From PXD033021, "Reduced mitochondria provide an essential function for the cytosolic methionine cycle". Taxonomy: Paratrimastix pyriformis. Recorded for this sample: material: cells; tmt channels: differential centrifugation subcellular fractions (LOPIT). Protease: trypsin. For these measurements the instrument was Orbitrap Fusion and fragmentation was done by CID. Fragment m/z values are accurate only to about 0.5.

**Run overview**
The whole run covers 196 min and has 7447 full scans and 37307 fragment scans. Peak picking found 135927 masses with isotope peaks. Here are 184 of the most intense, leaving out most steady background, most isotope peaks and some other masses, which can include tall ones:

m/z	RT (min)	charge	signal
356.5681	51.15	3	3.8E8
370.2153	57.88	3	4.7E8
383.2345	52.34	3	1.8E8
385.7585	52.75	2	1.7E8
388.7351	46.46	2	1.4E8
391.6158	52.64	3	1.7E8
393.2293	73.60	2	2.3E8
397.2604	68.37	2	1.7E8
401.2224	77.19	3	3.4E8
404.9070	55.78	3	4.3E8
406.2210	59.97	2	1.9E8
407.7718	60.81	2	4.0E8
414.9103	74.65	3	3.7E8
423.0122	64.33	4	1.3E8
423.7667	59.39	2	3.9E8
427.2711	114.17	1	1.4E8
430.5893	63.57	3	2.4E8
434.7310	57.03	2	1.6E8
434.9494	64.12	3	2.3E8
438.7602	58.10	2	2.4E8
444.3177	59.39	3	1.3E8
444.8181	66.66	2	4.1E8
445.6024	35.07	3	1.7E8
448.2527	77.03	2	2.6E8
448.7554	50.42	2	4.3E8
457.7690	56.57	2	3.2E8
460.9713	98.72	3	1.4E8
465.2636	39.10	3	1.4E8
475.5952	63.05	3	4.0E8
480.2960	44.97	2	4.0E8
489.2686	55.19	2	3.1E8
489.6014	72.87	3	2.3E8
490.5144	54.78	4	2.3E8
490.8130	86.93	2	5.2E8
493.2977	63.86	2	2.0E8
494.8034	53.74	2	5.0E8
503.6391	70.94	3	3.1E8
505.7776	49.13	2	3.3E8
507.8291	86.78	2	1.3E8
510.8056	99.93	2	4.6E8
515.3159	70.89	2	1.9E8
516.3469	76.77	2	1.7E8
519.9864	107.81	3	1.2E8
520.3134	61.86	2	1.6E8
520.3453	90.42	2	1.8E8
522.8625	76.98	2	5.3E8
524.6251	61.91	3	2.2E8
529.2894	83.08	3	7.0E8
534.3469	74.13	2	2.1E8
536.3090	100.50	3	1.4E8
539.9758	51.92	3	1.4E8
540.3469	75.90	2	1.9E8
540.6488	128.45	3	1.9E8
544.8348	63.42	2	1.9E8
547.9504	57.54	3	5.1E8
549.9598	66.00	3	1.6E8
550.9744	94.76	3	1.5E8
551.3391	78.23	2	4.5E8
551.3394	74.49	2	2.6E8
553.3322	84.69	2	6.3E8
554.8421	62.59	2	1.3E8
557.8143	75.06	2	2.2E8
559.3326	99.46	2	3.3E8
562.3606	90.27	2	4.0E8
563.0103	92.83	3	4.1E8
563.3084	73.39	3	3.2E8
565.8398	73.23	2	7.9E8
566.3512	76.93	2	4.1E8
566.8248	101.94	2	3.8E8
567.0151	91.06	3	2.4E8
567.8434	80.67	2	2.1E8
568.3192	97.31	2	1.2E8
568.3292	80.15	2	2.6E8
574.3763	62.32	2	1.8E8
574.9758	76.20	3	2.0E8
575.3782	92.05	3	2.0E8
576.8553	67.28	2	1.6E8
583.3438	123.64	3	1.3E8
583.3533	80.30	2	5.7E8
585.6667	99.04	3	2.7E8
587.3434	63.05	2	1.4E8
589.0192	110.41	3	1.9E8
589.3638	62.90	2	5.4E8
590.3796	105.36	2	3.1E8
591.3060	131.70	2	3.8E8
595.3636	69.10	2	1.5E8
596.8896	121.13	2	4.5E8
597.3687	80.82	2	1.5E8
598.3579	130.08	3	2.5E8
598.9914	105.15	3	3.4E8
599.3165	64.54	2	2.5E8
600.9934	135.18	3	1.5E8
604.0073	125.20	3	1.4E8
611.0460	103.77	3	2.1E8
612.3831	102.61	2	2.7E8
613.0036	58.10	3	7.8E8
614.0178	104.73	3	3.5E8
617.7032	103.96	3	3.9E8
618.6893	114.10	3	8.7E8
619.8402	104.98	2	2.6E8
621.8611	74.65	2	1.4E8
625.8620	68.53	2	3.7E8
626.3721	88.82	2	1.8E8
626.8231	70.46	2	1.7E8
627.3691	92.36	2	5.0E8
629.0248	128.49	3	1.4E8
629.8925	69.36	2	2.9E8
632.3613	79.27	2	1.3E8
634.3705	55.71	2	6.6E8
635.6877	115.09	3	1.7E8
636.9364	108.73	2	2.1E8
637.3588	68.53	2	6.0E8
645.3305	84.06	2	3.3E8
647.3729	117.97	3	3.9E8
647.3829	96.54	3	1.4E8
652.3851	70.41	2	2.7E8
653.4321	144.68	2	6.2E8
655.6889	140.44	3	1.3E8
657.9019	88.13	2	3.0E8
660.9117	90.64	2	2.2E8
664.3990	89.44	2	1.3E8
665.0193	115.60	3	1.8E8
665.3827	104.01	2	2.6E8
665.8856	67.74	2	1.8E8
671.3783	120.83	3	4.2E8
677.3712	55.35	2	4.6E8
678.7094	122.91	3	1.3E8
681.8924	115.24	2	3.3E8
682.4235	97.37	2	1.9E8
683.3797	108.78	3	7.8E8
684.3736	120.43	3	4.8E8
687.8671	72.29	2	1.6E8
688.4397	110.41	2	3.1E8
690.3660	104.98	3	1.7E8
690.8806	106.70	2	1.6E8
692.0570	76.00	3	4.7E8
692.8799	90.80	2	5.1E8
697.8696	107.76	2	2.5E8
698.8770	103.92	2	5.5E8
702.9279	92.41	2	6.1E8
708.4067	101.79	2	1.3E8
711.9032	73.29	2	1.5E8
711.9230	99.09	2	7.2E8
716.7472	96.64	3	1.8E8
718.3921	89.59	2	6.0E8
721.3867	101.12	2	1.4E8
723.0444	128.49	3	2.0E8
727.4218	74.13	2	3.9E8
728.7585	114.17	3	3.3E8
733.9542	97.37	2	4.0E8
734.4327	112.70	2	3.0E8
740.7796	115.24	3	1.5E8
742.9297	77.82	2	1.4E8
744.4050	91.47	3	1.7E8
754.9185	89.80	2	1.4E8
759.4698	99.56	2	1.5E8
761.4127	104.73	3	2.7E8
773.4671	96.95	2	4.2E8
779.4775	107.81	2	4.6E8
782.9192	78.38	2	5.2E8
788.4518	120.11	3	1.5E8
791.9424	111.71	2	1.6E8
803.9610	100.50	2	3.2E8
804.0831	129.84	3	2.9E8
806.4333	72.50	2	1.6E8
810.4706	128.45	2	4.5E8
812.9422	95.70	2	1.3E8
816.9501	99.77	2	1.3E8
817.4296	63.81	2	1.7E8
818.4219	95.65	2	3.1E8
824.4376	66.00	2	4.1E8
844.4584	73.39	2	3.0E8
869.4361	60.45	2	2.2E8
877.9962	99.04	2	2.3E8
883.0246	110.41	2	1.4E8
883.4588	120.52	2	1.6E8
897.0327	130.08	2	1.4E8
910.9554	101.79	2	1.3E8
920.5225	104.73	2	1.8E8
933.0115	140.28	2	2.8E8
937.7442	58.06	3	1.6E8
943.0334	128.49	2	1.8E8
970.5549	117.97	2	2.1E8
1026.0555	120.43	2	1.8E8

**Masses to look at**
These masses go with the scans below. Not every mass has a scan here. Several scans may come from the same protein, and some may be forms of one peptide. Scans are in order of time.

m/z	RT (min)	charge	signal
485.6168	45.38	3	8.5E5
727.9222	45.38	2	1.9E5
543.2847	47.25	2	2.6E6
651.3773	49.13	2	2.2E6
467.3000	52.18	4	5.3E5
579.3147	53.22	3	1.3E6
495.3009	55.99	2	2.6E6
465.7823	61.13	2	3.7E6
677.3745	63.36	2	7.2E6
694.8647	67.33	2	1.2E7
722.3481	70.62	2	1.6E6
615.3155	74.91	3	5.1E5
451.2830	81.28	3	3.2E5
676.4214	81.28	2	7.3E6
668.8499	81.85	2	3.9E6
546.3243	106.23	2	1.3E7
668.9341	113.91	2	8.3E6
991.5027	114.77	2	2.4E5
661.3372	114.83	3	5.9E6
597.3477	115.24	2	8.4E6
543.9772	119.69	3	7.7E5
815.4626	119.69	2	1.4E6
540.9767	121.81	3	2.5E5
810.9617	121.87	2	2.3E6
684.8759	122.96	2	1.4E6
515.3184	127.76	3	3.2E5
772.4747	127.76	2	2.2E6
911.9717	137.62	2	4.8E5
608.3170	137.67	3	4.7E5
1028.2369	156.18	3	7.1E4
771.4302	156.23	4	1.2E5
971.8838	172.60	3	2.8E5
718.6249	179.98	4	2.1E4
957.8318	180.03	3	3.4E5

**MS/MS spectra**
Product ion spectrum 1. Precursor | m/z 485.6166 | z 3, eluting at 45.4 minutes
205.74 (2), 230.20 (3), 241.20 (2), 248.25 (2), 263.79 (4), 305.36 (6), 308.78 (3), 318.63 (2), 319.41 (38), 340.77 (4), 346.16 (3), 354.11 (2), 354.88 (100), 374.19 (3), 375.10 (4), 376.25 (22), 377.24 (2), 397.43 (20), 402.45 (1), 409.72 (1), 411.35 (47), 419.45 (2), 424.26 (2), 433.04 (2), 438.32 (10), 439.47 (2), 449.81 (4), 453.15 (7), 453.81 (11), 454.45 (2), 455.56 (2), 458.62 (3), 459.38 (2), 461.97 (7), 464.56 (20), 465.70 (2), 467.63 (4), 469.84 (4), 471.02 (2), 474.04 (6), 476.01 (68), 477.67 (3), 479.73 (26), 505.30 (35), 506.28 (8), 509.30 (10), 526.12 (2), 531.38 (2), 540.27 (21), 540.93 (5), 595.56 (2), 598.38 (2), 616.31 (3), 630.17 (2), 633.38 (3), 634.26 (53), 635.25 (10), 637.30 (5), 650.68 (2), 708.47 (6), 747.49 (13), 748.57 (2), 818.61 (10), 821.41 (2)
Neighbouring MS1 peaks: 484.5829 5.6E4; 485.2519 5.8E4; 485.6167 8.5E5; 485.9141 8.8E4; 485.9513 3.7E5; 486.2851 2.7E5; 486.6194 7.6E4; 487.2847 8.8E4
Explained peaks: 376.25 [y_1 +K(tmt)], 505.30 [y_2 +E], 634.26 [y_3 +E], 747.49 [y_4 +L], 374.19 [y_4^2], 818.61 [y_5 +A], 438.32 [b_2 +(tmt)-AH], 637.30 [b_4 +AQ], 319.41 [b_4^2], 708.47 [b_5 +A], 354.88 [b_5^2], 821.41 [b_6 +L], 411.35 [b_6^2], 476.01 [b_7^2 +E], 540.27 [b_8^2 +E], 616.31 [y_3-18], 509.30 [b_3 or y_7^2], 479.73 [precursor-18^3], 377.24 [y_1+i], 439.47 [b_2+i], 506.28 [y_2+i], 635.25 [y_3+i], 748.57 [y_4+i]
Rank 1: (tmt)-AHAQALEEK(tmt) 99%

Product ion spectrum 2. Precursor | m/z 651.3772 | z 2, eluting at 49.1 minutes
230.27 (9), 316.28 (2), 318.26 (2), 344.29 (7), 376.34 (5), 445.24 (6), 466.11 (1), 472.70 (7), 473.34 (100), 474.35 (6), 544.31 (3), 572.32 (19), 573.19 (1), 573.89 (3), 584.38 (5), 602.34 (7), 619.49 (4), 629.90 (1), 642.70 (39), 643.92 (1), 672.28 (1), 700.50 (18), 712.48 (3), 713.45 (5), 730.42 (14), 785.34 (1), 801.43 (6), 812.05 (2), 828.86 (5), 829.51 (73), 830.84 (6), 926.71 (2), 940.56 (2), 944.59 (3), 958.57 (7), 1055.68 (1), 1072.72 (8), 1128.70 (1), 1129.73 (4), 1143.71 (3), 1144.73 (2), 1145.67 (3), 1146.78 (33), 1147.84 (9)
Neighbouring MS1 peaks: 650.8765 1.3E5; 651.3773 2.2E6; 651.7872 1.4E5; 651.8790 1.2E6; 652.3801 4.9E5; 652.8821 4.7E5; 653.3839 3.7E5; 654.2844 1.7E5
Explained peaks: 376.34 [y_1 +K(tmt)], 473.34 [y_2 +P], 602.34 [y_3 +E], 730.42 [y_4 +Q], 829.51 [y_5 +V], 958.57 [y_6 +E], 344.29 [b_1 +(tmt)-N], 572.32 [b_3 +EV], 700.50 [b_4 +Q], 584.38 [y_3-18], 712.48 [y_4-18], 713.45 [y_4-17], 940.56 [y_6-18], 316.28 [a_1], 445.24 [a_2], 544.31 [a_3], 801.43 [a_5], 642.70 [precursor-18^2], 474.35 [y_2+i], 573.19 [b_3+i]
Rank 1: (tmt)-NEVQEPK(tmt) 99%

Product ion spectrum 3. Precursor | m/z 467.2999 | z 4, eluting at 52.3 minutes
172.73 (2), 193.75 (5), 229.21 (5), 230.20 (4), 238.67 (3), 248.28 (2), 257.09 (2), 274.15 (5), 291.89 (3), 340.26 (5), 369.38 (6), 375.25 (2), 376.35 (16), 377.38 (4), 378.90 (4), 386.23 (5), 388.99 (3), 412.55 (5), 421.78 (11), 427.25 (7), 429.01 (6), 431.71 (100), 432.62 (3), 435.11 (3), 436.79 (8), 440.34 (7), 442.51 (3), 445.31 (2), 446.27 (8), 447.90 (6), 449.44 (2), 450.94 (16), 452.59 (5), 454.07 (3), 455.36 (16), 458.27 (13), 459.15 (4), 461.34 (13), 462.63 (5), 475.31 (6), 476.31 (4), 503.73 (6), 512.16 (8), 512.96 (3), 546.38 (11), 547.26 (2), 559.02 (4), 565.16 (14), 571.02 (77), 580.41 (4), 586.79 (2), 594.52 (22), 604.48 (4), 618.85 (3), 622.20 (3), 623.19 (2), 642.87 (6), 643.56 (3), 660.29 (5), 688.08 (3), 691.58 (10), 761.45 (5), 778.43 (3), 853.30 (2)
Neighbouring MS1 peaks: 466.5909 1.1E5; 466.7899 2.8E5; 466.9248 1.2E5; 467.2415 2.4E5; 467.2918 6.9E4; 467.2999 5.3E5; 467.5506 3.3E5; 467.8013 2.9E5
Explained peaks: 376.35 [y_1 +K(tmt)], 475.31 [y_2 +V], 604.48 [y_3 +E], 594.52 [y_6^2 +PK(tmt)E], 691.58 [y_8^2 +PP], 461.34 [y_8^3], 386.23 [b_1 +(tmt)-R], 421.78 [b_7^3], 458.27 [y_2-17], 377.38 [y_1+i], 459.15 [y_2-17+i]
Rank 1: (tmt)-RVPPPK(tmt)EEVK(tmt) 90%

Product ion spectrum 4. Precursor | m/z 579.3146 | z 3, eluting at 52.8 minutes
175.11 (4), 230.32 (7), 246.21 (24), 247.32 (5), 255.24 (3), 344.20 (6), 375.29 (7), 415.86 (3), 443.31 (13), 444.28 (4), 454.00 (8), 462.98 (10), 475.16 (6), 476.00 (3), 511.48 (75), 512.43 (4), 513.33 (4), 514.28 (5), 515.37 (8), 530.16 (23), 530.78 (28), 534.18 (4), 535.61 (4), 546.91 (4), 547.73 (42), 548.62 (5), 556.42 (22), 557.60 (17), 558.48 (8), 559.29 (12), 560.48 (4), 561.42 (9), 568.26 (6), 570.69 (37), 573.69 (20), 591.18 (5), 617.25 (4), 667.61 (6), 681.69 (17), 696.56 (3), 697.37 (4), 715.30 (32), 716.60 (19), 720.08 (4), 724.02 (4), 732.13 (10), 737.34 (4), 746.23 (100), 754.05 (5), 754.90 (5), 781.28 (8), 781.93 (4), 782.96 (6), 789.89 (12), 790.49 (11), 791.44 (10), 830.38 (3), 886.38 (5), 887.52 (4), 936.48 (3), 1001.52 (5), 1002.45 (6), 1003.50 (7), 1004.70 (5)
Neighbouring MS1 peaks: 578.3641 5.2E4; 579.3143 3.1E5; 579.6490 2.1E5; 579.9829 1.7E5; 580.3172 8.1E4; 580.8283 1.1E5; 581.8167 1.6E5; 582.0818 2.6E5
Explained peaks: 175.11 [y_1 +R], 246.21 [y_2 +A], 375.29 [y_3 +E], 715.30 [y_6 +PNE], 830.38 [y_7 +D], 415.86 [y_7^2], 344.20 [b_1 +(tmt)-N], 443.31 [b_2 +V], 556.42 [b_3 +I], 454.00 [b_6^2 +PPR], 511.48 [b_7^2 +D], 681.69 [b_10^2 +PNE], 746.23 [b_11^2 +E], 781.28 [b_12^2 +A], 573.69 [precursor-18^3], 444.28 [b_2+i]
Rank 1: (tmt)-NVIPPRDPNEEAR 95%

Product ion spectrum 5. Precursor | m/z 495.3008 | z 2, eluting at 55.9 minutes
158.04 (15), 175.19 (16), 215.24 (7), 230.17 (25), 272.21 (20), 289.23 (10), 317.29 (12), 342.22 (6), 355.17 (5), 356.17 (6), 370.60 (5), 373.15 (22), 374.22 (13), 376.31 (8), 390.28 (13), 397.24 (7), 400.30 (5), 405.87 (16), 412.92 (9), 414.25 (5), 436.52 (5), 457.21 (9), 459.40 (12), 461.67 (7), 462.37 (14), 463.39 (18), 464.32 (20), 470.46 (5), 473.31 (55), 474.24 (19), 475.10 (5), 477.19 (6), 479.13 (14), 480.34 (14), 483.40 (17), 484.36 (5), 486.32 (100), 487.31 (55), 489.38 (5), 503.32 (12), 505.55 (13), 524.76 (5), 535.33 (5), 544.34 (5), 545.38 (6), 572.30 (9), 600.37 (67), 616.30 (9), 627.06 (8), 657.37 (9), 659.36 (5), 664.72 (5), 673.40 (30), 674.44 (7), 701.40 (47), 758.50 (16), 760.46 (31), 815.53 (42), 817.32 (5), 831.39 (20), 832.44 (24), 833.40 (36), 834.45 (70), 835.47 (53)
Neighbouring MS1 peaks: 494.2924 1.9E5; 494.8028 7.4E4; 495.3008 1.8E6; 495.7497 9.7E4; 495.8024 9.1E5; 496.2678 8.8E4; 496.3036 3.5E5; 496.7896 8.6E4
Explained peaks: 175.19 [y_1 +R], 390.28 [y_4 +TGG], 503.32 [y_5 +I], 616.30 [y_6 +L], 673.40 [y_7 +G], 317.29 [b_1 +(tmt)-S], 374.22 [b_2 +G], 600.37 [b_4 +LI], 701.40 [b_5 +T], 758.50 [b_6 +G], 815.53 [b_7 +G], 373.15 [y_4-17], 356.17 [b_2-18], 459.40 [a_3], 289.23 [a_1 or y_3], 486.32 [precursor-18^2], 674.44 [y_7+i]
Rank 1: (tmt)-SGLITGGR 99%

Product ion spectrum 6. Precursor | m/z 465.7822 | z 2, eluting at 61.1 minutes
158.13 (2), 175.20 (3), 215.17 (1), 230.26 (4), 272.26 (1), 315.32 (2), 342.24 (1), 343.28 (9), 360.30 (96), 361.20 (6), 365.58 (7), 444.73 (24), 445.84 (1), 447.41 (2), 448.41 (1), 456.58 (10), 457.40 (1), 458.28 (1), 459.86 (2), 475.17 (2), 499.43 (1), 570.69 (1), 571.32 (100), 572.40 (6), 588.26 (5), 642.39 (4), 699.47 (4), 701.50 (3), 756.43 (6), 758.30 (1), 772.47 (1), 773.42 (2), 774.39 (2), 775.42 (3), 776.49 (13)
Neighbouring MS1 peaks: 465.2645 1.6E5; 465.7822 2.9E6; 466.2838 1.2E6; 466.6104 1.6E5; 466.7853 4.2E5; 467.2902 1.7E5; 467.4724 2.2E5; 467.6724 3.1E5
Explained peaks: 175.20 [y_1 +R], 360.30 [y_4 +AGG], 588.26 [y_6 +ID], 343.28 [b_1 +(tmt)-L], 571.32 [b_3 +ID], 642.39 [b_4 +A], 699.47 [b_5 +G], 756.43 [b_6 +G], 158.13 [y_1-17], 361.20 [y_4+i], 572.40 [b_3+i]
Rank 1: (tmt)-LIDAGGR 50%; (tmt)-IIDAGGR 50%

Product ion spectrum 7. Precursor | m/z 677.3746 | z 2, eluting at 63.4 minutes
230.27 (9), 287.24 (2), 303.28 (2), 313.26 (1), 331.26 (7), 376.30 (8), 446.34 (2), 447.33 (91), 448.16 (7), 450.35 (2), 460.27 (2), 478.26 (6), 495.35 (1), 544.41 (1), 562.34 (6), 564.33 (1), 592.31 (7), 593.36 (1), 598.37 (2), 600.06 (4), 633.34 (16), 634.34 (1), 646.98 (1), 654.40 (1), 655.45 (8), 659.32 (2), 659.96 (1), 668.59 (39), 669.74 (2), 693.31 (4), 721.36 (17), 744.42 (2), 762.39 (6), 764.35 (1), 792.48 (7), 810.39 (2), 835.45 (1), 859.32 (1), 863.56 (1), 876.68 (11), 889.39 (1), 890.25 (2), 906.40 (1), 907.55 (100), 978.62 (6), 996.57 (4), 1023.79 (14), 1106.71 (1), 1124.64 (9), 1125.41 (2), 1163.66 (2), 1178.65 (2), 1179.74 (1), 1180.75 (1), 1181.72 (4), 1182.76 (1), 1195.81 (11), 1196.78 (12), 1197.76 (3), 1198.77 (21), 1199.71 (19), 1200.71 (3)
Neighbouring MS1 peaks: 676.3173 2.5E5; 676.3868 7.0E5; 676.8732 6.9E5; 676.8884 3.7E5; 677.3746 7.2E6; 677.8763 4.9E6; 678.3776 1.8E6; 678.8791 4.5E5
Explained peaks: 376.30 [y_1 +K(tmt)], 447.33 [y_2 +A], 562.34 [y_3 +D], 633.34 [y_4 +A], 762.39 [y_5 +E], 331.26 [b_1 +(tmt)-T], 478.26 [b_2 +F], 592.31 [b_3 +N], 721.36 [b_4 +E], 792.48 [b_5 +A], 907.55 [b_6 +D], 978.62 [b_7 +A], 303.28 [a_1], 450.35 [a_2], 693.31 [a_4], 668.59 [precursor-18^2], 448.16 [y_2+i], 593.36 [b_3+i], 634.34 [y_4+i]
Rank 1: (tmt)-TFNEADAK(tmt) 99%

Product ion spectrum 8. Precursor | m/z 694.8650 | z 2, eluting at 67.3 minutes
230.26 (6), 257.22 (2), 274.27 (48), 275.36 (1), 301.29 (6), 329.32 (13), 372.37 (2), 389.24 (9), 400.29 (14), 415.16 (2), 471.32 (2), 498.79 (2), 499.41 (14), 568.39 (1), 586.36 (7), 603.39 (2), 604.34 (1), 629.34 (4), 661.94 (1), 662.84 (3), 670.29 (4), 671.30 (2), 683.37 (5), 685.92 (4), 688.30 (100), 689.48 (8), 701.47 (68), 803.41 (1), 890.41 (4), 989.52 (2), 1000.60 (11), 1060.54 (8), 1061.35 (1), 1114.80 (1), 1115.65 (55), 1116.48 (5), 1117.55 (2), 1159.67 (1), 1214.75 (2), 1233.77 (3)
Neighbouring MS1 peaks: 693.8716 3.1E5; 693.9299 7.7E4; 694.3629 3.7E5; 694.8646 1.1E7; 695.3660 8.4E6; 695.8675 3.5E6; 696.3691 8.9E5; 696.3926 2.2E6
Explained peaks: 274.27 [y_2 +VR], 389.24 [y_3 +D], 688.30 [y_6 +PSD], 890.41 [y_8 +SD], 989.52 [y_9 +V], 1060.54 [y_10 +A], 329.32 [b_1 +(tmt)-V], 400.29 [b_2 +A], 499.41 [b_3 +V], 586.36 [b_4 +S], 701.47 [b_5 +D], 1000.60 [b_8 +PSD], 1115.65 [b_9 +D], 1214.75 [b_10 +V], 257.22 [y_2-17], 670.29 [y_6-18], 568.39 [b_4-18], 683.37 [b_5-18], 301.29 [a_1], 471.32 [a_3], 685.92 [precursor-18^2], 689.48 [y_6+i], 1061.35 [y_10+i], 1116.48 [b_9+i]
Rank 1: (tmt)-VAVSDPSDDVR 99%

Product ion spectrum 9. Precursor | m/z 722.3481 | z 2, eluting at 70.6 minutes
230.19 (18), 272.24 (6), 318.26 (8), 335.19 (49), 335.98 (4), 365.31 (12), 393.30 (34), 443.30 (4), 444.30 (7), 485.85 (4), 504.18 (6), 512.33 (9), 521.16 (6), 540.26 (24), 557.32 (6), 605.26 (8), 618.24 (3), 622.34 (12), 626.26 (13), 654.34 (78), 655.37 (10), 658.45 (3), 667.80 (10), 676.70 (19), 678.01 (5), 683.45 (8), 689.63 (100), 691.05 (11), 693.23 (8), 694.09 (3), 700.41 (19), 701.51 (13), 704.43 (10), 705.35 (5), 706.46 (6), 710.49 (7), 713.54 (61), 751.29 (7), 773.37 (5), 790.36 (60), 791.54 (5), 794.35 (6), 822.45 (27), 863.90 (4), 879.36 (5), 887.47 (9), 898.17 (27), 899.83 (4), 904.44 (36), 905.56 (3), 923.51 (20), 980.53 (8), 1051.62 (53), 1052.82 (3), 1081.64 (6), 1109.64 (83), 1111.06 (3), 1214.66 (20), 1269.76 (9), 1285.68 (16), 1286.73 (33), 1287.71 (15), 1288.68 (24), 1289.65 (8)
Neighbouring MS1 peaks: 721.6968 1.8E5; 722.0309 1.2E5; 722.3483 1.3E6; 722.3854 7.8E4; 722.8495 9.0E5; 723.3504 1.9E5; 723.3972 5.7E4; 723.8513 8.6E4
Explained peaks: 335.19 [y_2 +C(cam)R], 521.16 [y_4 +GE], 622.34 [y_5 +T], 693.23 [y_6 +A], 790.36 [y_7 +P], 904.44 [y_8 +N], 1051.62 [y_9 +F], 393.30 [b_1 +(tmt)-Y], 540.26 [b_2 +F], 654.34 [b_3 +N], 751.29 [b_4 +P], 822.45 [b_5 +A], 923.51 [b_6 +T], 980.53 [b_7 +G], 1109.64 [b_8 +E], 318.26 [y_2-17], 504.18 [y_4-17], 605.26 [y_5-17], 773.37 [y_7-17], 887.47 [y_8-17], 365.31 [a_1], 512.33 [a_2], 626.26 [a_3], 1081.64 [a_8], 713.54 [precursor-18^2], 655.37 [b_3+i], 694.09 [y_6+i], 791.54 [y_7+i]
Rank 1: (tmt)-YFNPATGEC(cam)R 99%

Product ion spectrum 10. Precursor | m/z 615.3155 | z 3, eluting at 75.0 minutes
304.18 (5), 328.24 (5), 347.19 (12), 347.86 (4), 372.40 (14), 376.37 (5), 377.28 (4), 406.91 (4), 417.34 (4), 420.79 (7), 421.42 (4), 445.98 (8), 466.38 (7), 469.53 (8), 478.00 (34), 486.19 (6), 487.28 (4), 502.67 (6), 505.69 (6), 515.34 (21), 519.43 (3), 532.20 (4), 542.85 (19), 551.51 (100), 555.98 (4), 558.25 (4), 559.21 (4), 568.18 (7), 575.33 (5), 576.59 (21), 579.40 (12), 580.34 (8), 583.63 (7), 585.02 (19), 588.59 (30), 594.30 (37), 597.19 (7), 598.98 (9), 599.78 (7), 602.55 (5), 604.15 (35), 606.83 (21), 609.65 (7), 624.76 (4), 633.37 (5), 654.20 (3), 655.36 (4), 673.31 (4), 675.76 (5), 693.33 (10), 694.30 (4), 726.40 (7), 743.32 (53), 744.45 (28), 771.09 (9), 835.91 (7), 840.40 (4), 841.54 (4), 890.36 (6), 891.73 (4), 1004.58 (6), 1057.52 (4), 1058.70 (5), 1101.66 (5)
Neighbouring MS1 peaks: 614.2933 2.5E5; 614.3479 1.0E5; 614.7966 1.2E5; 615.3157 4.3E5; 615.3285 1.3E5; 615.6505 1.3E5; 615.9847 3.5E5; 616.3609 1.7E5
Explained peaks: 304.18 [y_2 +ER], 417.34 [y_3 +L], 532.20 [y_4 +D], 743.32 [y_6 +PN], 372.40 [y_6^2], 890.36 [y_7 +M(ox)], 445.98 [y_7^2], 502.67 [y_8^2 +N], 576.59 [y_9^2 +F], 633.37 [y_10^2 +N], 466.38 [b_2 +(tmt)-HV], 579.40 [b_3 +I], 693.33 [b_4 +N], 347.19 [b_4^2], 840.40 [b_5 +F], 478.00 [b_6^2 +N], 1101.66 [b_7 +M(ox)], 551.51 [b_7^2], 771.09 [b_11^2], 515.34 [y_4-17], 694.30 [b_4+i], 744.45 [y_6+i]
Rank 1: (tmt)-HVINFNM(ox)PNDLER 99%

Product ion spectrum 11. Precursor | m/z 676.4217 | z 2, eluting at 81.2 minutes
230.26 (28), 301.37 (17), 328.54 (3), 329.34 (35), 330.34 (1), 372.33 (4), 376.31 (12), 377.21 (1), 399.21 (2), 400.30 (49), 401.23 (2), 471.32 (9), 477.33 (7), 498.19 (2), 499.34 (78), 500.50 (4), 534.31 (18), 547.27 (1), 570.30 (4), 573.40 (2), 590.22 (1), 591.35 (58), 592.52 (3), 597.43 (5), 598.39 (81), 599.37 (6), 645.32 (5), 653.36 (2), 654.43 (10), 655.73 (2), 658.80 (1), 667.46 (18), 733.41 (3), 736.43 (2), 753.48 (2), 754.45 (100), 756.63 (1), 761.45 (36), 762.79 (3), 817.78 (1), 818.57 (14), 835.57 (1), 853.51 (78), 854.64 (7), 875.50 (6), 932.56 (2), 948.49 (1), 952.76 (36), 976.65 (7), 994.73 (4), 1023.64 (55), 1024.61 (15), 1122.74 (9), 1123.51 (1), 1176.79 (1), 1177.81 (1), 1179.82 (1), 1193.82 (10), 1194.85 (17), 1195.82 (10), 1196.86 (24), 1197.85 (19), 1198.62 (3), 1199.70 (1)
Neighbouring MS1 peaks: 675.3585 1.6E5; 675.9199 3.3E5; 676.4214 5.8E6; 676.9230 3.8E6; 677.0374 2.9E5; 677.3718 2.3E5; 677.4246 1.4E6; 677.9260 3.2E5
Explained peaks: 376.31 [y_1 +K(tmt)], 477.33 [y_2 +T], 534.31 [y_3 +G], 591.35 [y_4 +G], 754.45 [y_5 +Y], 853.51 [y_6 +V], 952.76 [y_7 +V], 1023.64 [y_8 +A], 329.34 [b_1 +(tmt)-V], 400.30 [b_2 +A], 499.34 [b_3 +V], 598.39 [b_4 +V], 761.45 [b_5 +Y], 818.57 [b_6 +G], 875.50 [b_7 +G], 976.65 [b_8 +T], 736.43 [y_5-18], 301.37 [a_1], 372.33 [a_2], 471.32 [a_3], 733.41 [a_5], 667.46 [precursor-18^2], 377.21 [y_1+i], 401.23 [b_2+i], 500.50 [b_3+i], 592.52 [y_4+i], 599.37 [b_4+i], 854.64 [y_6+i], 1024.61 [y_8+i]
Rank 1: (tmt)-VAVVYGGTK(tmt) 99%

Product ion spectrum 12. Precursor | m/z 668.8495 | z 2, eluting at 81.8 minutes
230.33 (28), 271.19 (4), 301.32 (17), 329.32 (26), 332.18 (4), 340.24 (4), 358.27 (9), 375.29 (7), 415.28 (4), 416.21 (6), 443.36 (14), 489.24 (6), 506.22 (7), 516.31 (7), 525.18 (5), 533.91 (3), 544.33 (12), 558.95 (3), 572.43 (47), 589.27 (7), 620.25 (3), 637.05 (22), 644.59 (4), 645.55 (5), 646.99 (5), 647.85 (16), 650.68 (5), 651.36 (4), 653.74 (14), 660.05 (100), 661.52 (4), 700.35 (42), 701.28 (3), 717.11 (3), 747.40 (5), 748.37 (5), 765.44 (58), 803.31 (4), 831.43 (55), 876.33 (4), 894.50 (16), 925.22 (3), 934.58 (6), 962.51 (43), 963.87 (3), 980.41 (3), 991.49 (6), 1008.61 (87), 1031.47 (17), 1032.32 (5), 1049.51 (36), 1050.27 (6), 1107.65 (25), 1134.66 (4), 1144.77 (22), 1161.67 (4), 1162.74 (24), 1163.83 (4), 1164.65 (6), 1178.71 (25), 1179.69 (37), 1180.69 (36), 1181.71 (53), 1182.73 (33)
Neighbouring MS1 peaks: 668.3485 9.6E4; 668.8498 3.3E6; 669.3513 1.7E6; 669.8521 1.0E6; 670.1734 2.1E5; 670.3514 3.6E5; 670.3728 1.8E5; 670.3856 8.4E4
Explained peaks: 375.29 [y_3 +SLR], 765.44 [y_6 +QMM], 894.50 [y_7 +E], 1008.61 [y_8 +N], 329.32 [b_1 +(tmt)-V], 443.36 [b_2 +N], 572.43 [b_3 +E], 700.35 [b_4 +Q], 831.43 [b_5 +M], 962.51 [b_6 +M], 1049.51 [b_7 +S], 1162.74 [b_8 +L], 271.19 [y_2-17], 358.27 [y_3-17], 489.24 [y_4-17], 747.40 [y_6-18], 748.37 [y_6-17], 991.49 [y_8-17], 1031.47 [b_7-18], 1144.77 [b_8-18], 301.32 [a_1], 415.28 [a_2], 544.33 [a_3], 934.58 [a_6], 1134.66 [a_8], 660.05 [precursor-18^2], 701.28 [b_4+i], 1032.32 [b_7-18+i], 1163.83 [b_8+i]
Rank 1: (tmt)-VNEQMMSLR 99%

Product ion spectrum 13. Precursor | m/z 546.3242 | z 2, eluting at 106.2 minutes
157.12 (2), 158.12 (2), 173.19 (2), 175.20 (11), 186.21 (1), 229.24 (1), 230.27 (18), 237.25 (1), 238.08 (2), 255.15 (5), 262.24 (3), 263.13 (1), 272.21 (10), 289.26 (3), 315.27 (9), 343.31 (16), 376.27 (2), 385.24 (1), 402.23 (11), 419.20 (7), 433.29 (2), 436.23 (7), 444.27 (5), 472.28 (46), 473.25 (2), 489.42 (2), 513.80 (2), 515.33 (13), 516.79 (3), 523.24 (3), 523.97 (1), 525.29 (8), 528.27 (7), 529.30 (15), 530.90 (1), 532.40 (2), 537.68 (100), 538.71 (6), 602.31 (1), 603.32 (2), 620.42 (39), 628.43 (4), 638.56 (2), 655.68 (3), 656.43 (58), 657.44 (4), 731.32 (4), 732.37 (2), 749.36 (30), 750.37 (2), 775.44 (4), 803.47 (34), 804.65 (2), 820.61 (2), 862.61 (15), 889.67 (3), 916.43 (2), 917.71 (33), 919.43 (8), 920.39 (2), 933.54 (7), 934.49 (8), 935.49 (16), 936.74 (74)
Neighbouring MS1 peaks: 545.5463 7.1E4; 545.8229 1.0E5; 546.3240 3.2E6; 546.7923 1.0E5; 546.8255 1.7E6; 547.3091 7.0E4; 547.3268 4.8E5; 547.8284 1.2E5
Explained peaks: 175.20 [y_1 +R], 289.26 [y_2 +N], 436.23 [y_3 +F], 620.42 [y_5 +AL], 749.36 [y_6 +E], 343.31 [b_1 +(tmt)-L], 472.28 [b_2 +E], 656.43 [b_4 +AL], 803.47 [b_5 +F], 917.71 [b_6 +N], 158.12 [y_1-17], 272.21 [y_2-17], 419.20 [y_3-17], 532.40 [y_4-17], 731.32 [y_6-18], 525.29 [b_3-18], 315.27 [a_1], 444.27 [a_2], 515.33 [a_3], 628.43 [a_4], 537.68 [precursor-18^2], 473.25 [b_2+i], 657.44 [b_4+i], 750.37 [y_6+i], 804.65 [b_5+i]
Rank 1: (tmt)-LEALFNR 75%

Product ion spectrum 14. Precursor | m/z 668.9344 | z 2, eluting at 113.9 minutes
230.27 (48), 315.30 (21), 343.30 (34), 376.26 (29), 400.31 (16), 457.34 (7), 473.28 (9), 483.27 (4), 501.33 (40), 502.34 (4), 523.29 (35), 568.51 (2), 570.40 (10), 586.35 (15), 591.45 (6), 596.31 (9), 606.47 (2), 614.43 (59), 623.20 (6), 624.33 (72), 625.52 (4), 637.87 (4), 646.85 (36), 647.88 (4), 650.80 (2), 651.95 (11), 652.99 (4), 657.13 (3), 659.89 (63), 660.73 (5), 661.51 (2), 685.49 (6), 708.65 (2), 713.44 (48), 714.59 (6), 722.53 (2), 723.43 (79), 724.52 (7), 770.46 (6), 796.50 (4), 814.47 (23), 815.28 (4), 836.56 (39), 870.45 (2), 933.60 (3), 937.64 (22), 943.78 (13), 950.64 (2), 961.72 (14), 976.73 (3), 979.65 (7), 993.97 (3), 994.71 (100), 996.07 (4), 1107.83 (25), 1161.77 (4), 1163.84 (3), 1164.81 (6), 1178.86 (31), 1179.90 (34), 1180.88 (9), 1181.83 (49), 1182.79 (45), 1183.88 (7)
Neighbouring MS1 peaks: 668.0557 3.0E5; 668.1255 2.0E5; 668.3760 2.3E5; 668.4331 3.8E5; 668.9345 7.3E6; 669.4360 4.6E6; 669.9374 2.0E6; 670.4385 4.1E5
Explained peaks: 376.26 [y_1 +K(tmt)], 523.29 [y_2 +F], 624.33 [y_3 +T], 723.43 [y_4 +V], 836.56 [y_5 +I], 937.64 [y_6 +T], 994.71 [y_7 +G], 343.30 [b_1 +(tmt)-I], 400.31 [b_2 +G], 501.33 [b_3 +T], 614.43 [b_4 +I], 713.44 [b_5 +V], 814.47 [b_6 +T], 961.72 [b_7 +F], 606.47 [y_3-18], 976.73 [y_7-18], 483.27 [b_3-18], 596.31 [b_4-18], 796.50 [b_6-18], 315.30 [a_1], 473.28 [a_3], 586.35 [a_4], 685.49 [a_5], 933.60 [a_7], 659.89 [precursor-18^2], 502.34 [b_3+i], 625.52 [y_3+i], 714.59 [b_5+i], 724.52 [y_4+i], 815.28 [b_6+i]
Rank 1: (tmt)-IGTIVTFK(tmt) 99%

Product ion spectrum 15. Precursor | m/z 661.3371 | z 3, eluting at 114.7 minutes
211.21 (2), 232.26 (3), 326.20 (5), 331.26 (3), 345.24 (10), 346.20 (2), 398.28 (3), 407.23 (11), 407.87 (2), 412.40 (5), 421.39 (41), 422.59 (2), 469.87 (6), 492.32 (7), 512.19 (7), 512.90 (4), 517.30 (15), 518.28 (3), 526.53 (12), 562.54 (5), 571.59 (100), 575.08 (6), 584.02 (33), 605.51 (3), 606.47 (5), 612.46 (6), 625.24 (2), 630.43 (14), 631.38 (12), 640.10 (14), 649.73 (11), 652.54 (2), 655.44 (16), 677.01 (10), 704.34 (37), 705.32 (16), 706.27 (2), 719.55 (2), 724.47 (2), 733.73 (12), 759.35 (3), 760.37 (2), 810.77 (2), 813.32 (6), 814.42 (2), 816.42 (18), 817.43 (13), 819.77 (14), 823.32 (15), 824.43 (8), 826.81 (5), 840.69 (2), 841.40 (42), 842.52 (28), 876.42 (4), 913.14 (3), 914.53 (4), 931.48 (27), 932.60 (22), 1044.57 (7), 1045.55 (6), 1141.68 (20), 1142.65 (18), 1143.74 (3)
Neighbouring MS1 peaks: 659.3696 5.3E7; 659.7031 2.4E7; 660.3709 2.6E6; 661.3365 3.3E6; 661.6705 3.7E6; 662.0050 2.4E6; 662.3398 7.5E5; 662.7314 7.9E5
Explained peaks: 232.26 [y_2 +GR], 331.26 [y_3 +V], 517.30 [y_4 +W], 630.43 [y_5 +L], 759.35 [y_6 +E], 816.42 [y_7 +G], 931.48 [y_8 +D], 1044.57 [y_9 +L], 1141.68 [y_10 +P], 571.59 [y_10^2], 640.10 [y_11^2 +H], 819.77 [y_14^2 +FPD], 345.24 [b_1 +(tmt)-D], 492.32 [b_2 +F], 704.34 [b_4 +PD], 841.40 [b_5 +H], 421.39 [b_5^2], 469.87 [b_6^2 +P], 526.53 [b_7^2 +L], 584.02 [b_8^2 +D], 677.01 [b_10^2 +GE], 733.73 [b_11^2 +L], 823.32 [b_5-18], 724.47 [b_11-18^2], 655.44 [precursor-18^3], 518.28 [y_4+i], 705.32 [b_4+i], 824.43 [b_5-18+i], 842.52 [b_5+i], 1142.65 [y_10+i]
Rank 1: (tmt)-DFPDHPLDGELWVGR 99%

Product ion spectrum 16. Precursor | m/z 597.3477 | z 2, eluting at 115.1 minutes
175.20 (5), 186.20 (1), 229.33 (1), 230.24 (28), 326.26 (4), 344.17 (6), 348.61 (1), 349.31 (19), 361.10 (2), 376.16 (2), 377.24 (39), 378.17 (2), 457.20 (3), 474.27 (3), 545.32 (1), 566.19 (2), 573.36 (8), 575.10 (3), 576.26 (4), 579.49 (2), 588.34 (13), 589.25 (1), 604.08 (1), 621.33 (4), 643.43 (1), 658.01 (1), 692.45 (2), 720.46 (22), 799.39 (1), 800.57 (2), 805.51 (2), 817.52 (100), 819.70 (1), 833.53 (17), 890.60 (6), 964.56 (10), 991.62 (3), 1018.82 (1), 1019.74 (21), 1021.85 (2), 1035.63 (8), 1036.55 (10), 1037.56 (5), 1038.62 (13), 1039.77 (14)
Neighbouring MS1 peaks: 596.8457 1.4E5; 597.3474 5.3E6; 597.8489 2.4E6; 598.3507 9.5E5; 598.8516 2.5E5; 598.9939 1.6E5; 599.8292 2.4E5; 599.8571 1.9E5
Explained peaks: 175.20 [y_1 +R], 621.33 [y_5], 817.52 [y_7 +PV], 377.24 [b_1 +(tmt)-F], 573.36 [b_3 +PV], 833.53 [b_5 +FI], 890.60 [b_6 +G], 1019.74 [b_7 +E], 344.17 [y_3-17], 349.31 [a_1], 692.45 [a_4], 991.62 [a_7], 720.46 [y_6 or b_4], 588.34 [precursor-18^2], 378.17 [b_1+i]
Rank 1: (tmt)-FPVFIGER 99%

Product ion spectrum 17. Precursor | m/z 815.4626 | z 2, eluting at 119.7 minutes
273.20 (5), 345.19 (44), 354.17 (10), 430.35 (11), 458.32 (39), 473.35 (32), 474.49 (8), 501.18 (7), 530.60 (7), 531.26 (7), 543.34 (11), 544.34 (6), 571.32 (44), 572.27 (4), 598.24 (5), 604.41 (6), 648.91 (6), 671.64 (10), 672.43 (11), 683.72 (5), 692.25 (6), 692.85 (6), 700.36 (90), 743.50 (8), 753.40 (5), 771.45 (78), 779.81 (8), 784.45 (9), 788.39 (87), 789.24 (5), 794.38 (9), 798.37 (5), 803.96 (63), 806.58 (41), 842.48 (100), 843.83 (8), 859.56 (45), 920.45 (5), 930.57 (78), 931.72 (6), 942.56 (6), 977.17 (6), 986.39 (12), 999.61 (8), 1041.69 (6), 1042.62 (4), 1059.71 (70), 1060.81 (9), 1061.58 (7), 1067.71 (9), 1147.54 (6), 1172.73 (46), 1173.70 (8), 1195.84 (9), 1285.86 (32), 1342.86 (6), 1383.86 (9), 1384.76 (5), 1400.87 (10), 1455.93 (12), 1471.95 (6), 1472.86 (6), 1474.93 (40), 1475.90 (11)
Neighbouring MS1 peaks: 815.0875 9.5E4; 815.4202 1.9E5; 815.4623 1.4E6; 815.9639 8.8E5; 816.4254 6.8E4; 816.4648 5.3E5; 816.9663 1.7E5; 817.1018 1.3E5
Explained peaks: 788.39 [y_6], 859.56 [y_7 +A], 930.57 [y_8 +A], 1059.71 [y_9 +E], 1172.73 [y_10 +L], 1285.86 [y_11 +L], 345.19 [b_1 +(tmt)-D], 458.32 [b_2 +L], 571.32 [b_3 +L], 700.36 [b_4 +E], 771.45 [b_5 +A], 842.48 [b_6 +A], 1067.71 [b_8 +PQ], 1195.84 [b_9 +Q], 1342.86 [b_10 +F], 1455.93 [b_11 +I], 1041.69 [y_9-18], 753.40 [b_5-18], 430.35 [a_2], 543.34 [a_3], 672.43 [a_4], 743.50 [a_5], 806.58 [precursor-18^2], 572.27 [b_3+i], 789.24 [y_6+i], 931.72 [y_8+i], 1060.81 [y_9+i], 1173.70 [y_10+i]
Rank 1: (tmt)-DLLEAAPQQFIR 99%

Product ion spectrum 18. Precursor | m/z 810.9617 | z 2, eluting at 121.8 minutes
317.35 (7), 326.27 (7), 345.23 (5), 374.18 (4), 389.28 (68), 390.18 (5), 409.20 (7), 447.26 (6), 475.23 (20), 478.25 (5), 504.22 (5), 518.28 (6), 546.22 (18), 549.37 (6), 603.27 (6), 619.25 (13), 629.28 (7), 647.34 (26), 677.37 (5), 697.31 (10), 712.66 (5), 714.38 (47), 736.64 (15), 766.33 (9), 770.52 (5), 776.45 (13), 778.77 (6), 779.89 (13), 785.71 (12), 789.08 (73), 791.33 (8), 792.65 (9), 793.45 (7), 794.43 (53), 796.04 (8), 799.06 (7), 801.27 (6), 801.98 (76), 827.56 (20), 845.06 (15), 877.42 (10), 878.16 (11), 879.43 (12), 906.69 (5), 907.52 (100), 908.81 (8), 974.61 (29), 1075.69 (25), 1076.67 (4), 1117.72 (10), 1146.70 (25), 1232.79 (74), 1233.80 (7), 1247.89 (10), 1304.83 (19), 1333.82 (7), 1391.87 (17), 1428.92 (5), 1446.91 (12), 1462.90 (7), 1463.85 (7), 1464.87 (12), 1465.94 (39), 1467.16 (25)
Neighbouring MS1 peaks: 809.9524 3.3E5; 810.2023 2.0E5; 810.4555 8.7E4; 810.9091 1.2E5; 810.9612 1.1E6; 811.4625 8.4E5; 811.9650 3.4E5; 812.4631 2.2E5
Explained peaks: 389.28 [y_3 +TLR], 504.22 [y_4 +D], 714.38 [y_6 +PL], 827.56 [y_7 +L], 974.61 [y_8 +F], 1075.69 [y_9 +T], 1146.70 [y_10 +A], 1247.89 [y_11 +T], 1304.83 [y_12 +G], 317.35 [b_1 +(tmt)-S], 374.18 [b_2 +G], 475.23 [b_3 +T], 546.22 [b_4 +A], 647.34 [b_5 +T], 794.43 [b_6 +F], 907.52 [b_7 +L], 1117.72 [b_9 +PL], 1232.79 [b_10 +D], 1333.82 [b_11 +T], 1446.91 [b_12 +L], 629.28 [b_5-18], 776.45 [b_6-18], 1428.92 [b_12-18], 447.26 [a_3], 518.28 [a_4], 801.98 [precursor-18^2], 390.18 [y_3+i], 1076.67 [y_9+i], 1233.80 [b_10+i]
Rank 1: (tmt)-SGTATFLPLDTLR 99%

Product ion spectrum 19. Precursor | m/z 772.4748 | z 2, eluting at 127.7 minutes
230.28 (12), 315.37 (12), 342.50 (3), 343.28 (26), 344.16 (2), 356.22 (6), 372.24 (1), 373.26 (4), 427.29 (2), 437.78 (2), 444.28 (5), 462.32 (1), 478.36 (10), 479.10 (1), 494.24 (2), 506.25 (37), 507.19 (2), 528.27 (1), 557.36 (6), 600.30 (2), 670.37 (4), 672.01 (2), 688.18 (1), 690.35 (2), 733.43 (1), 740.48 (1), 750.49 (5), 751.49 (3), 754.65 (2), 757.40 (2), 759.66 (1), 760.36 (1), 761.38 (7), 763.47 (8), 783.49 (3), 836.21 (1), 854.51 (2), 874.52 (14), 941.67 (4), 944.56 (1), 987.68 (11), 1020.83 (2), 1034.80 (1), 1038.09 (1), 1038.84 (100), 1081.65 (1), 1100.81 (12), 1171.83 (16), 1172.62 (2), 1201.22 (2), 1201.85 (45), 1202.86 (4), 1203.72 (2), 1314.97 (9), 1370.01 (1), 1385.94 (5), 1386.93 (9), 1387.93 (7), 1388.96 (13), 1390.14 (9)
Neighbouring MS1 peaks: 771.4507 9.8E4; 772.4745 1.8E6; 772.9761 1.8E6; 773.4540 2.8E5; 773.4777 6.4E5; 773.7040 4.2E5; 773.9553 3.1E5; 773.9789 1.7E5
Explained peaks: 373.26 [y_3 +PTR], 444.28 [y_4 +A], 557.36 [y_5 +L], 670.37 [y_6 +I], 783.49 [y_7 +L], 854.51 [y_8 +A], 941.67 [y_9 +S], 1038.84 [y_10 +P], 1201.85 [y_11 +Y], 343.28 [b_1 +(tmt)-L], 506.25 [b_2 +Y], 690.35 [b_4 +PS], 761.38 [b_5 +A], 874.52 [b_6 +L], 987.68 [b_7 +I], 1100.81 [b_8 +L], 1171.83 [b_9 +A], 356.22 [y_3-17], 315.37 [a_1], 478.36 [a_2], 763.47 [precursor-18^2], 507.19 [b_2+i], 1202.86 [y_11+i]
Rank 1: (tmt)-LYPSALILAPTR 99%

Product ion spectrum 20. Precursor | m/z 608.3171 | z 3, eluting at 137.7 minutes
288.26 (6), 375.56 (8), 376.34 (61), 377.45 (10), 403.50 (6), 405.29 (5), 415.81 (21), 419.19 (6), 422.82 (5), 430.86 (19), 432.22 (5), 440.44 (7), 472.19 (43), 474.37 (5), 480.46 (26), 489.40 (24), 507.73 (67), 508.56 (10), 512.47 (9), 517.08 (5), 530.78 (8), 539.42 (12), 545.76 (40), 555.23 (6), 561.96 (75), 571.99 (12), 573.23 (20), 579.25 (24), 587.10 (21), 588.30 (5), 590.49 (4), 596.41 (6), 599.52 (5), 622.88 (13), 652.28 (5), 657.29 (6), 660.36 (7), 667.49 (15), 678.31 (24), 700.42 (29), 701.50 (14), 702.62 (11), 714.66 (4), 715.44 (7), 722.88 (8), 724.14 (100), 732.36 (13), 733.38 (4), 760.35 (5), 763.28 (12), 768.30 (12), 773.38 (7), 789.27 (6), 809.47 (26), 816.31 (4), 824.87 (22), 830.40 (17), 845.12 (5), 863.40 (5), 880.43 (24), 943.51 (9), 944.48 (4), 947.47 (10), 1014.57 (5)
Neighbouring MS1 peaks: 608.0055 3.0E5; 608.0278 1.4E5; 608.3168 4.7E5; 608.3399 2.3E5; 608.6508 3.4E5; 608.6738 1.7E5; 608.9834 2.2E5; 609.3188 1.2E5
Explained peaks: 288.26 [y_2 +LR], 419.19 [y_3 +M], 579.25 [y_4 +C(cam)], 678.31 [y_5 +V], 809.47 [y_6 +M], 405.29 [y_6^2], 880.43 [y_7 +A], 773.38 [b_5], 830.40 [b_6 +G], 943.51 [b_7 +L], 1014.57 [b_8 +A], 507.73 [b_8^2], 573.23 [b_9^2 +M], 622.88 [b_10^2 +V], 768.30 [b_12^2 +C(cam)M], 824.87 [b_13^2 +L], 863.40 [y_7-17], 472.19 [b_7^2 or a_3], 944.48 [b_7+i]
Rank 1: (tmt)-QAAC(cam)IGLAMVC(cam)MLR 99%

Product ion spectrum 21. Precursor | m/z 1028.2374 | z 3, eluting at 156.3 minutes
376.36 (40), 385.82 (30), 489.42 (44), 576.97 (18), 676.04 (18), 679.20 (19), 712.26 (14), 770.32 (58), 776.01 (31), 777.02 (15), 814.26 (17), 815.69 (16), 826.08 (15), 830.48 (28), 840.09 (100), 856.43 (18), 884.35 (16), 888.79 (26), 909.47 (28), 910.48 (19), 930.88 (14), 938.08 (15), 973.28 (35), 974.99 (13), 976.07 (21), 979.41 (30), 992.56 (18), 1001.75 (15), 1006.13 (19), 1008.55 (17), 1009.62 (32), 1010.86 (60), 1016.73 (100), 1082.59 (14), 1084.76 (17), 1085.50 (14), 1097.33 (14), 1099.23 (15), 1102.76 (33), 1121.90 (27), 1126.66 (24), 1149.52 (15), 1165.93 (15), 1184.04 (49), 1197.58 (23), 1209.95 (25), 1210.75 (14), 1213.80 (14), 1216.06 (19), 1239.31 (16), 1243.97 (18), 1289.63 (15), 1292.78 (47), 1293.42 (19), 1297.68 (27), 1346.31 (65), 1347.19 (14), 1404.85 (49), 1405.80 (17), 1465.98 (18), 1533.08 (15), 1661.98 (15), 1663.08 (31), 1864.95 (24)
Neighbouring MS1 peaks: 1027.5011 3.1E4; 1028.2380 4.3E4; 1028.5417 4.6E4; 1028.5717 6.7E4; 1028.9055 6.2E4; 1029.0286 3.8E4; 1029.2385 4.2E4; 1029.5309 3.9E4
Explained peaks: 376.36 [y_1 +K(tmt)], 909.47 [y_6], 1008.55 [y_7 +V], 1121.90 [y_8 +L], 1404.85 [y_11 +PVS], 1533.08 [y_12 +Q], 1661.98 [y_13 +E], 856.43 [b_6], 1084.76 [b_8 +LD], 1213.80 [b_9 +E], 676.04 [b_10^2 +H], 776.01 [b_12^2 +AE], 840.09 [b_13^2 +Q], 888.79 [b_14^2 +P], 938.08 [b_15^2 +V], 489.42 [y_2-18], 910.48 [y_6+i], 1405.80 [y_11+i]
Rank 1: (tmt)-MGIIVLLDEHAEQPVSLVTETAMK(tmt) 99%

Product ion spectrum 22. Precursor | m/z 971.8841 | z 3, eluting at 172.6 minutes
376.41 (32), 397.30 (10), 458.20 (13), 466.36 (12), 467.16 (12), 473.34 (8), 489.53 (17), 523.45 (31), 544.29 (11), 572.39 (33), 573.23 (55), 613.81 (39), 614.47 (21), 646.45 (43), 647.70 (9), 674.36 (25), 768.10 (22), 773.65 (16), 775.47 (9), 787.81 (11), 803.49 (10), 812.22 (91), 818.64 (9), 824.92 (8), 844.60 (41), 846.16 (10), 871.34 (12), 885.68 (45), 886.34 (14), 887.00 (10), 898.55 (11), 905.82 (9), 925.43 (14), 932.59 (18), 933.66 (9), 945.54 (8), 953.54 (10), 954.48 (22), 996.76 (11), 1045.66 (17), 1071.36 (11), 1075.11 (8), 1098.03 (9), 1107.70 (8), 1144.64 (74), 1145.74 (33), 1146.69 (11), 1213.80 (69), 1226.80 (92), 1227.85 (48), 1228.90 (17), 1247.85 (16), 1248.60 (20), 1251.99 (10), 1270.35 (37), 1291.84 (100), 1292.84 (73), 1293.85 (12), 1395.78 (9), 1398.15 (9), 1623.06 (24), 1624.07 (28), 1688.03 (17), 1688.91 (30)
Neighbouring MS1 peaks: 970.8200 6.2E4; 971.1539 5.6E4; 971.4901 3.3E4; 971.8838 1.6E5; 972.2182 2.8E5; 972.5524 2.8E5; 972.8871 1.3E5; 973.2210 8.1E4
Explained peaks: 376.41 [y_1 +K(tmt)], 489.53 [y_2 +I], 773.65 [y_5 +VNA], 1226.80 [y_9], 1623.06 [y_13], 812.22 [y_13^2], 885.68 [y_14^2 +F], 803.49 [b_6], 932.59 [b_7 +E], 1045.66 [b_8 +L], 523.45 [b_8^2], 1144.64 [b_9 +V], 1291.84 [b_10 +F], 646.45 [b_10^2], 1688.03 [b_14], 844.60 [b_14^2], 1071.36 [b_18^2], 572.39 [b_4-17], 933.66 [b_7+i], 1145.74 [b_9+i], 1227.85 [y_9+i], 1292.84 [b_10+i], 1624.07 [y_13+i]
Rank 1: (tmt)-GNTSITELVFPEGLPQDLVNAIK(tmt) 99%

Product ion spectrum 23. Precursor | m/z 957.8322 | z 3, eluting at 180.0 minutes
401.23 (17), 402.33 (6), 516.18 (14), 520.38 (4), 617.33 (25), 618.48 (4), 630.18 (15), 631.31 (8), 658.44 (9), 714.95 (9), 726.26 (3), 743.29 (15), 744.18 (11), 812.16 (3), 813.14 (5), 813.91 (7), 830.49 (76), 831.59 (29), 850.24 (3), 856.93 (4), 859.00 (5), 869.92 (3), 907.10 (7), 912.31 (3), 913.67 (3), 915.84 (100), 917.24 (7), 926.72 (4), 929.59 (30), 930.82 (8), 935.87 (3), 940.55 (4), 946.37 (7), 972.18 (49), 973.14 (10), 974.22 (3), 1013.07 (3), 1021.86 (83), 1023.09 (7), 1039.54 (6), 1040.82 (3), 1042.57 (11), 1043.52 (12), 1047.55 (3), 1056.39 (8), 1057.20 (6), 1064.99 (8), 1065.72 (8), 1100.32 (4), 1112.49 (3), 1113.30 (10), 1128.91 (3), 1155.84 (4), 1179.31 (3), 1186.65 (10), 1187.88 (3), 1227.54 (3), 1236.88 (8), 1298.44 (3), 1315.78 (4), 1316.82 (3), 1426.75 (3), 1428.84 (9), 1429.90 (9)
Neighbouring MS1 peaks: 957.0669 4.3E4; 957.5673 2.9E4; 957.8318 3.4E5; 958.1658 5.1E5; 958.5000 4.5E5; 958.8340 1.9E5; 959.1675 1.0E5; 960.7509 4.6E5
Explained peaks: 401.23 [y_3 +PER], 630.18 [y_5 +ND], 743.29 [y_6 +L], 830.49 [y_7 +S], 929.59 [y_8 +V], 1042.57 [y_9 +L], 1155.84 [y_10 +L], 917.24 [y_15^2], 617.33 [b_4], 1039.54 [b_8], 1186.65 [b_9 +F], 1315.78 [b_10 +E], 658.44 [b_10^2], 1428.84 [b_11 +I], 714.95 [b_11^2], 859.00 [b_13^2 +C(cam)Q], 915.84 [b_14^2 +L], 972.18 [b_15^2 +L], 1021.86 [b_16^2 +V], 516.18 [y_4 or b_3], 402.33 [y_3+i], 618.48 [b_4+i], 631.31 [y_5+i], 831.59 [y_7+i], 1316.82 [b_10+i], 1429.90 [b_11+i]
Rank 1: (tmt)-SAQTPPDLFEIC(cam)QLLVSLNDPER 99%

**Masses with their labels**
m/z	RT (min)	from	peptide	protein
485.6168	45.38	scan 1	(tmt)-AHAQALEEK(tmt)	26S proteasome non-ATPase regulatory subunit 1 B (A0ABQ8UL47)
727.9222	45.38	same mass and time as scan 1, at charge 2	(tmt)-AHAQALEEK(tmt)	26S proteasome non-ATPase regulatory subunit 1 B (A0ABQ8UL47)
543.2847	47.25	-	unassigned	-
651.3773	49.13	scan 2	(tmt)-NEVQEPK(tmt)	26S proteasome non-ATPase regulatory subunit 1 B (A0ABQ8UL47)
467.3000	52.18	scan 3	(tmt)-RVPPPK(tmt)EEVK(tmt)	26S proteasome non-ATPase regulatory subunit 1 B (A0ABQ8UL47)
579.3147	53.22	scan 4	(tmt)-NVIPPRDPNEEAR	RNA helicase (A0ABQ8UI66)
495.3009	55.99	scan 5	(tmt)-SGLITGGR	Cohesin complex subunit psm1 (A0ABQ8UC22)
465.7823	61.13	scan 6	(tmt)-LIDAGGR (I or L uncertain)	26S proteasome non-ATPase regulatory subunit 1 B (A0ABQ8UL47)
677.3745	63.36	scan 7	(tmt)-TFNEADAK(tmt)	DNA ligase (A0ABQ8U7K5)
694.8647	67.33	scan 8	(tmt)-VAVSDPSDDVR	26S proteasome non-ATPase regulatory subunit 1 B (A0ABQ8UL47)
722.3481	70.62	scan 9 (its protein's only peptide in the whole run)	(tmt)-YFNPATGEC(cam)R	Adenylate kinase 8 (A0ABQ8UR64) (rests on one peptide)
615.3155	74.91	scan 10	(tmt)-HVINFNM(ox)PNDLER	RNA helicase (A0ABQ8UI66)
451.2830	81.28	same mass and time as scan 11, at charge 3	(tmt)-VAVVYGGTK(tmt)	RNA helicase (A0ABQ8UI66)
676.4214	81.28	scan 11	(tmt)-VAVVYGGTK(tmt)	RNA helicase (A0ABQ8UI66)
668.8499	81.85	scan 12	(tmt)-VNEQMMSLR	RNA helicase (A0ABQ8UI66)
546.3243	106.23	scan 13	(tmt)-LEALFNR (uncertain)	26S proteasome non-ATPase regulatory subunit 1 B (A0ABQ8UL47), if the peptide is right
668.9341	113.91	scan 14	(tmt)-IGTIVTFK(tmt)	DNA ligase (A0ABQ8U7K5)
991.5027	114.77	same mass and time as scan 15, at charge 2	(tmt)-DFPDHPLDGELWVGR	DNA ligase (A0ABQ8U7K5)
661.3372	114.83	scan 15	(tmt)-DFPDHPLDGELWVGR	DNA ligase (A0ABQ8U7K5)
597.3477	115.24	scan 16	(tmt)-FPVFIGER	DNA ligase (A0ABQ8U7K5)
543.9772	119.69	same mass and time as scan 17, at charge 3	(tmt)-DLLEAAPQQFIR	26S proteasome non-ATPase regulatory subunit 1 B (A0ABQ8UL47)
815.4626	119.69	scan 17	(tmt)-DLLEAAPQQFIR	26S proteasome non-ATPase regulatory subunit 1 B (A0ABQ8UL47)
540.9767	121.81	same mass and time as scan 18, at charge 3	(tmt)-SGTATFLPLDTLR	Cohesin complex subunit psm1 (A0ABQ8UC22)
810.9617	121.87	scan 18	(tmt)-SGTATFLPLDTLR	Cohesin complex subunit psm1 (A0ABQ8UC22)
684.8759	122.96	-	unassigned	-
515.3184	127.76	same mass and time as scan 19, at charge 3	(tmt)-LYPSALILAPTR	RNA helicase (A0ABQ8UI66)
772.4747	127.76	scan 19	(tmt)-LYPSALILAPTR	RNA helicase (A0ABQ8UI66)
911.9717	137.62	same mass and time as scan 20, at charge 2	(tmt)-QAAC(cam)IGLAMVC(cam)MLR	26S proteasome non-ATPase regulatory subunit 1 B (A0ABQ8UL47)
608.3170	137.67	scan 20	(tmt)-QAAC(cam)IGLAMVC(cam)MLR	26S proteasome non-ATPase regulatory subunit 1 B (A0ABQ8UL47)
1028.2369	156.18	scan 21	(tmt)-MGIIVLLDEHAEQPVSLVTETAMK(tmt)	26S proteasome non-ATPase regulatory subunit 1 B (A0ABQ8UL47)
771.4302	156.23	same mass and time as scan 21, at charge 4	(tmt)-MGIIVLLDEHAEQPVSLVTETAMK(tmt)	26S proteasome non-ATPase regulatory subunit 1 B (A0ABQ8UL47)
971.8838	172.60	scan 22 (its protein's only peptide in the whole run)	(tmt)-GNTSITELVFPEGLPQDLVNAIK(tmt)	Uncharacterized protein (A0ABQ8UQ15) (rests on one peptide)
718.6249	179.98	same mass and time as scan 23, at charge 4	(tmt)-SAQTPPDLFEIC(cam)QLLVSLNDPER	26S proteasome non-ATPase regulatory subunit 1 B (A0ABQ8UL47)
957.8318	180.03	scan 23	(tmt)-SAQTPPDLFEIC(cam)QLLVSLNDPER	26S proteasome non-ATPase regulatory subunit 1 B (A0ABQ8UL47)

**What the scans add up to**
- Scans 1, 2, 3, 6, 8, 17, 20, 21 and 23: 9 peptides of 26S proteasome non-ATPase regulatory subunit 1 B (PAPYR_5633, A0ABQ8UL47). These scans cover residues 214-236, 259-270, 588-598, 668-688, 719-725, 800-809, 820-828 and 881-904 of its 919 residues. Scan 13 may belong here too.
- Scans 4, 10, 11, 12 and 19: 5 peptides of RNA helicase (PAPYR_5201, A0ABQ8UI66). These scans cover residues 122-134, 250-261, 282-299 and 498-510 of its 690 residues.
- Scans 5 and 18: 2 peptides of Cohesin complex subunit psm1 (PAPYR_10275, A0ABQ8UC22). These scans cover residues 106-118 and 191-198 of its 275 residues.
- Scans 7, 14, 15 and 16: 4 peptides of DNA ligase (PAPYR_9787, A0ABQ8U7K5). These scans cover residues 127-141, 255-262, 308-315 and 327-334 of its 336 residues.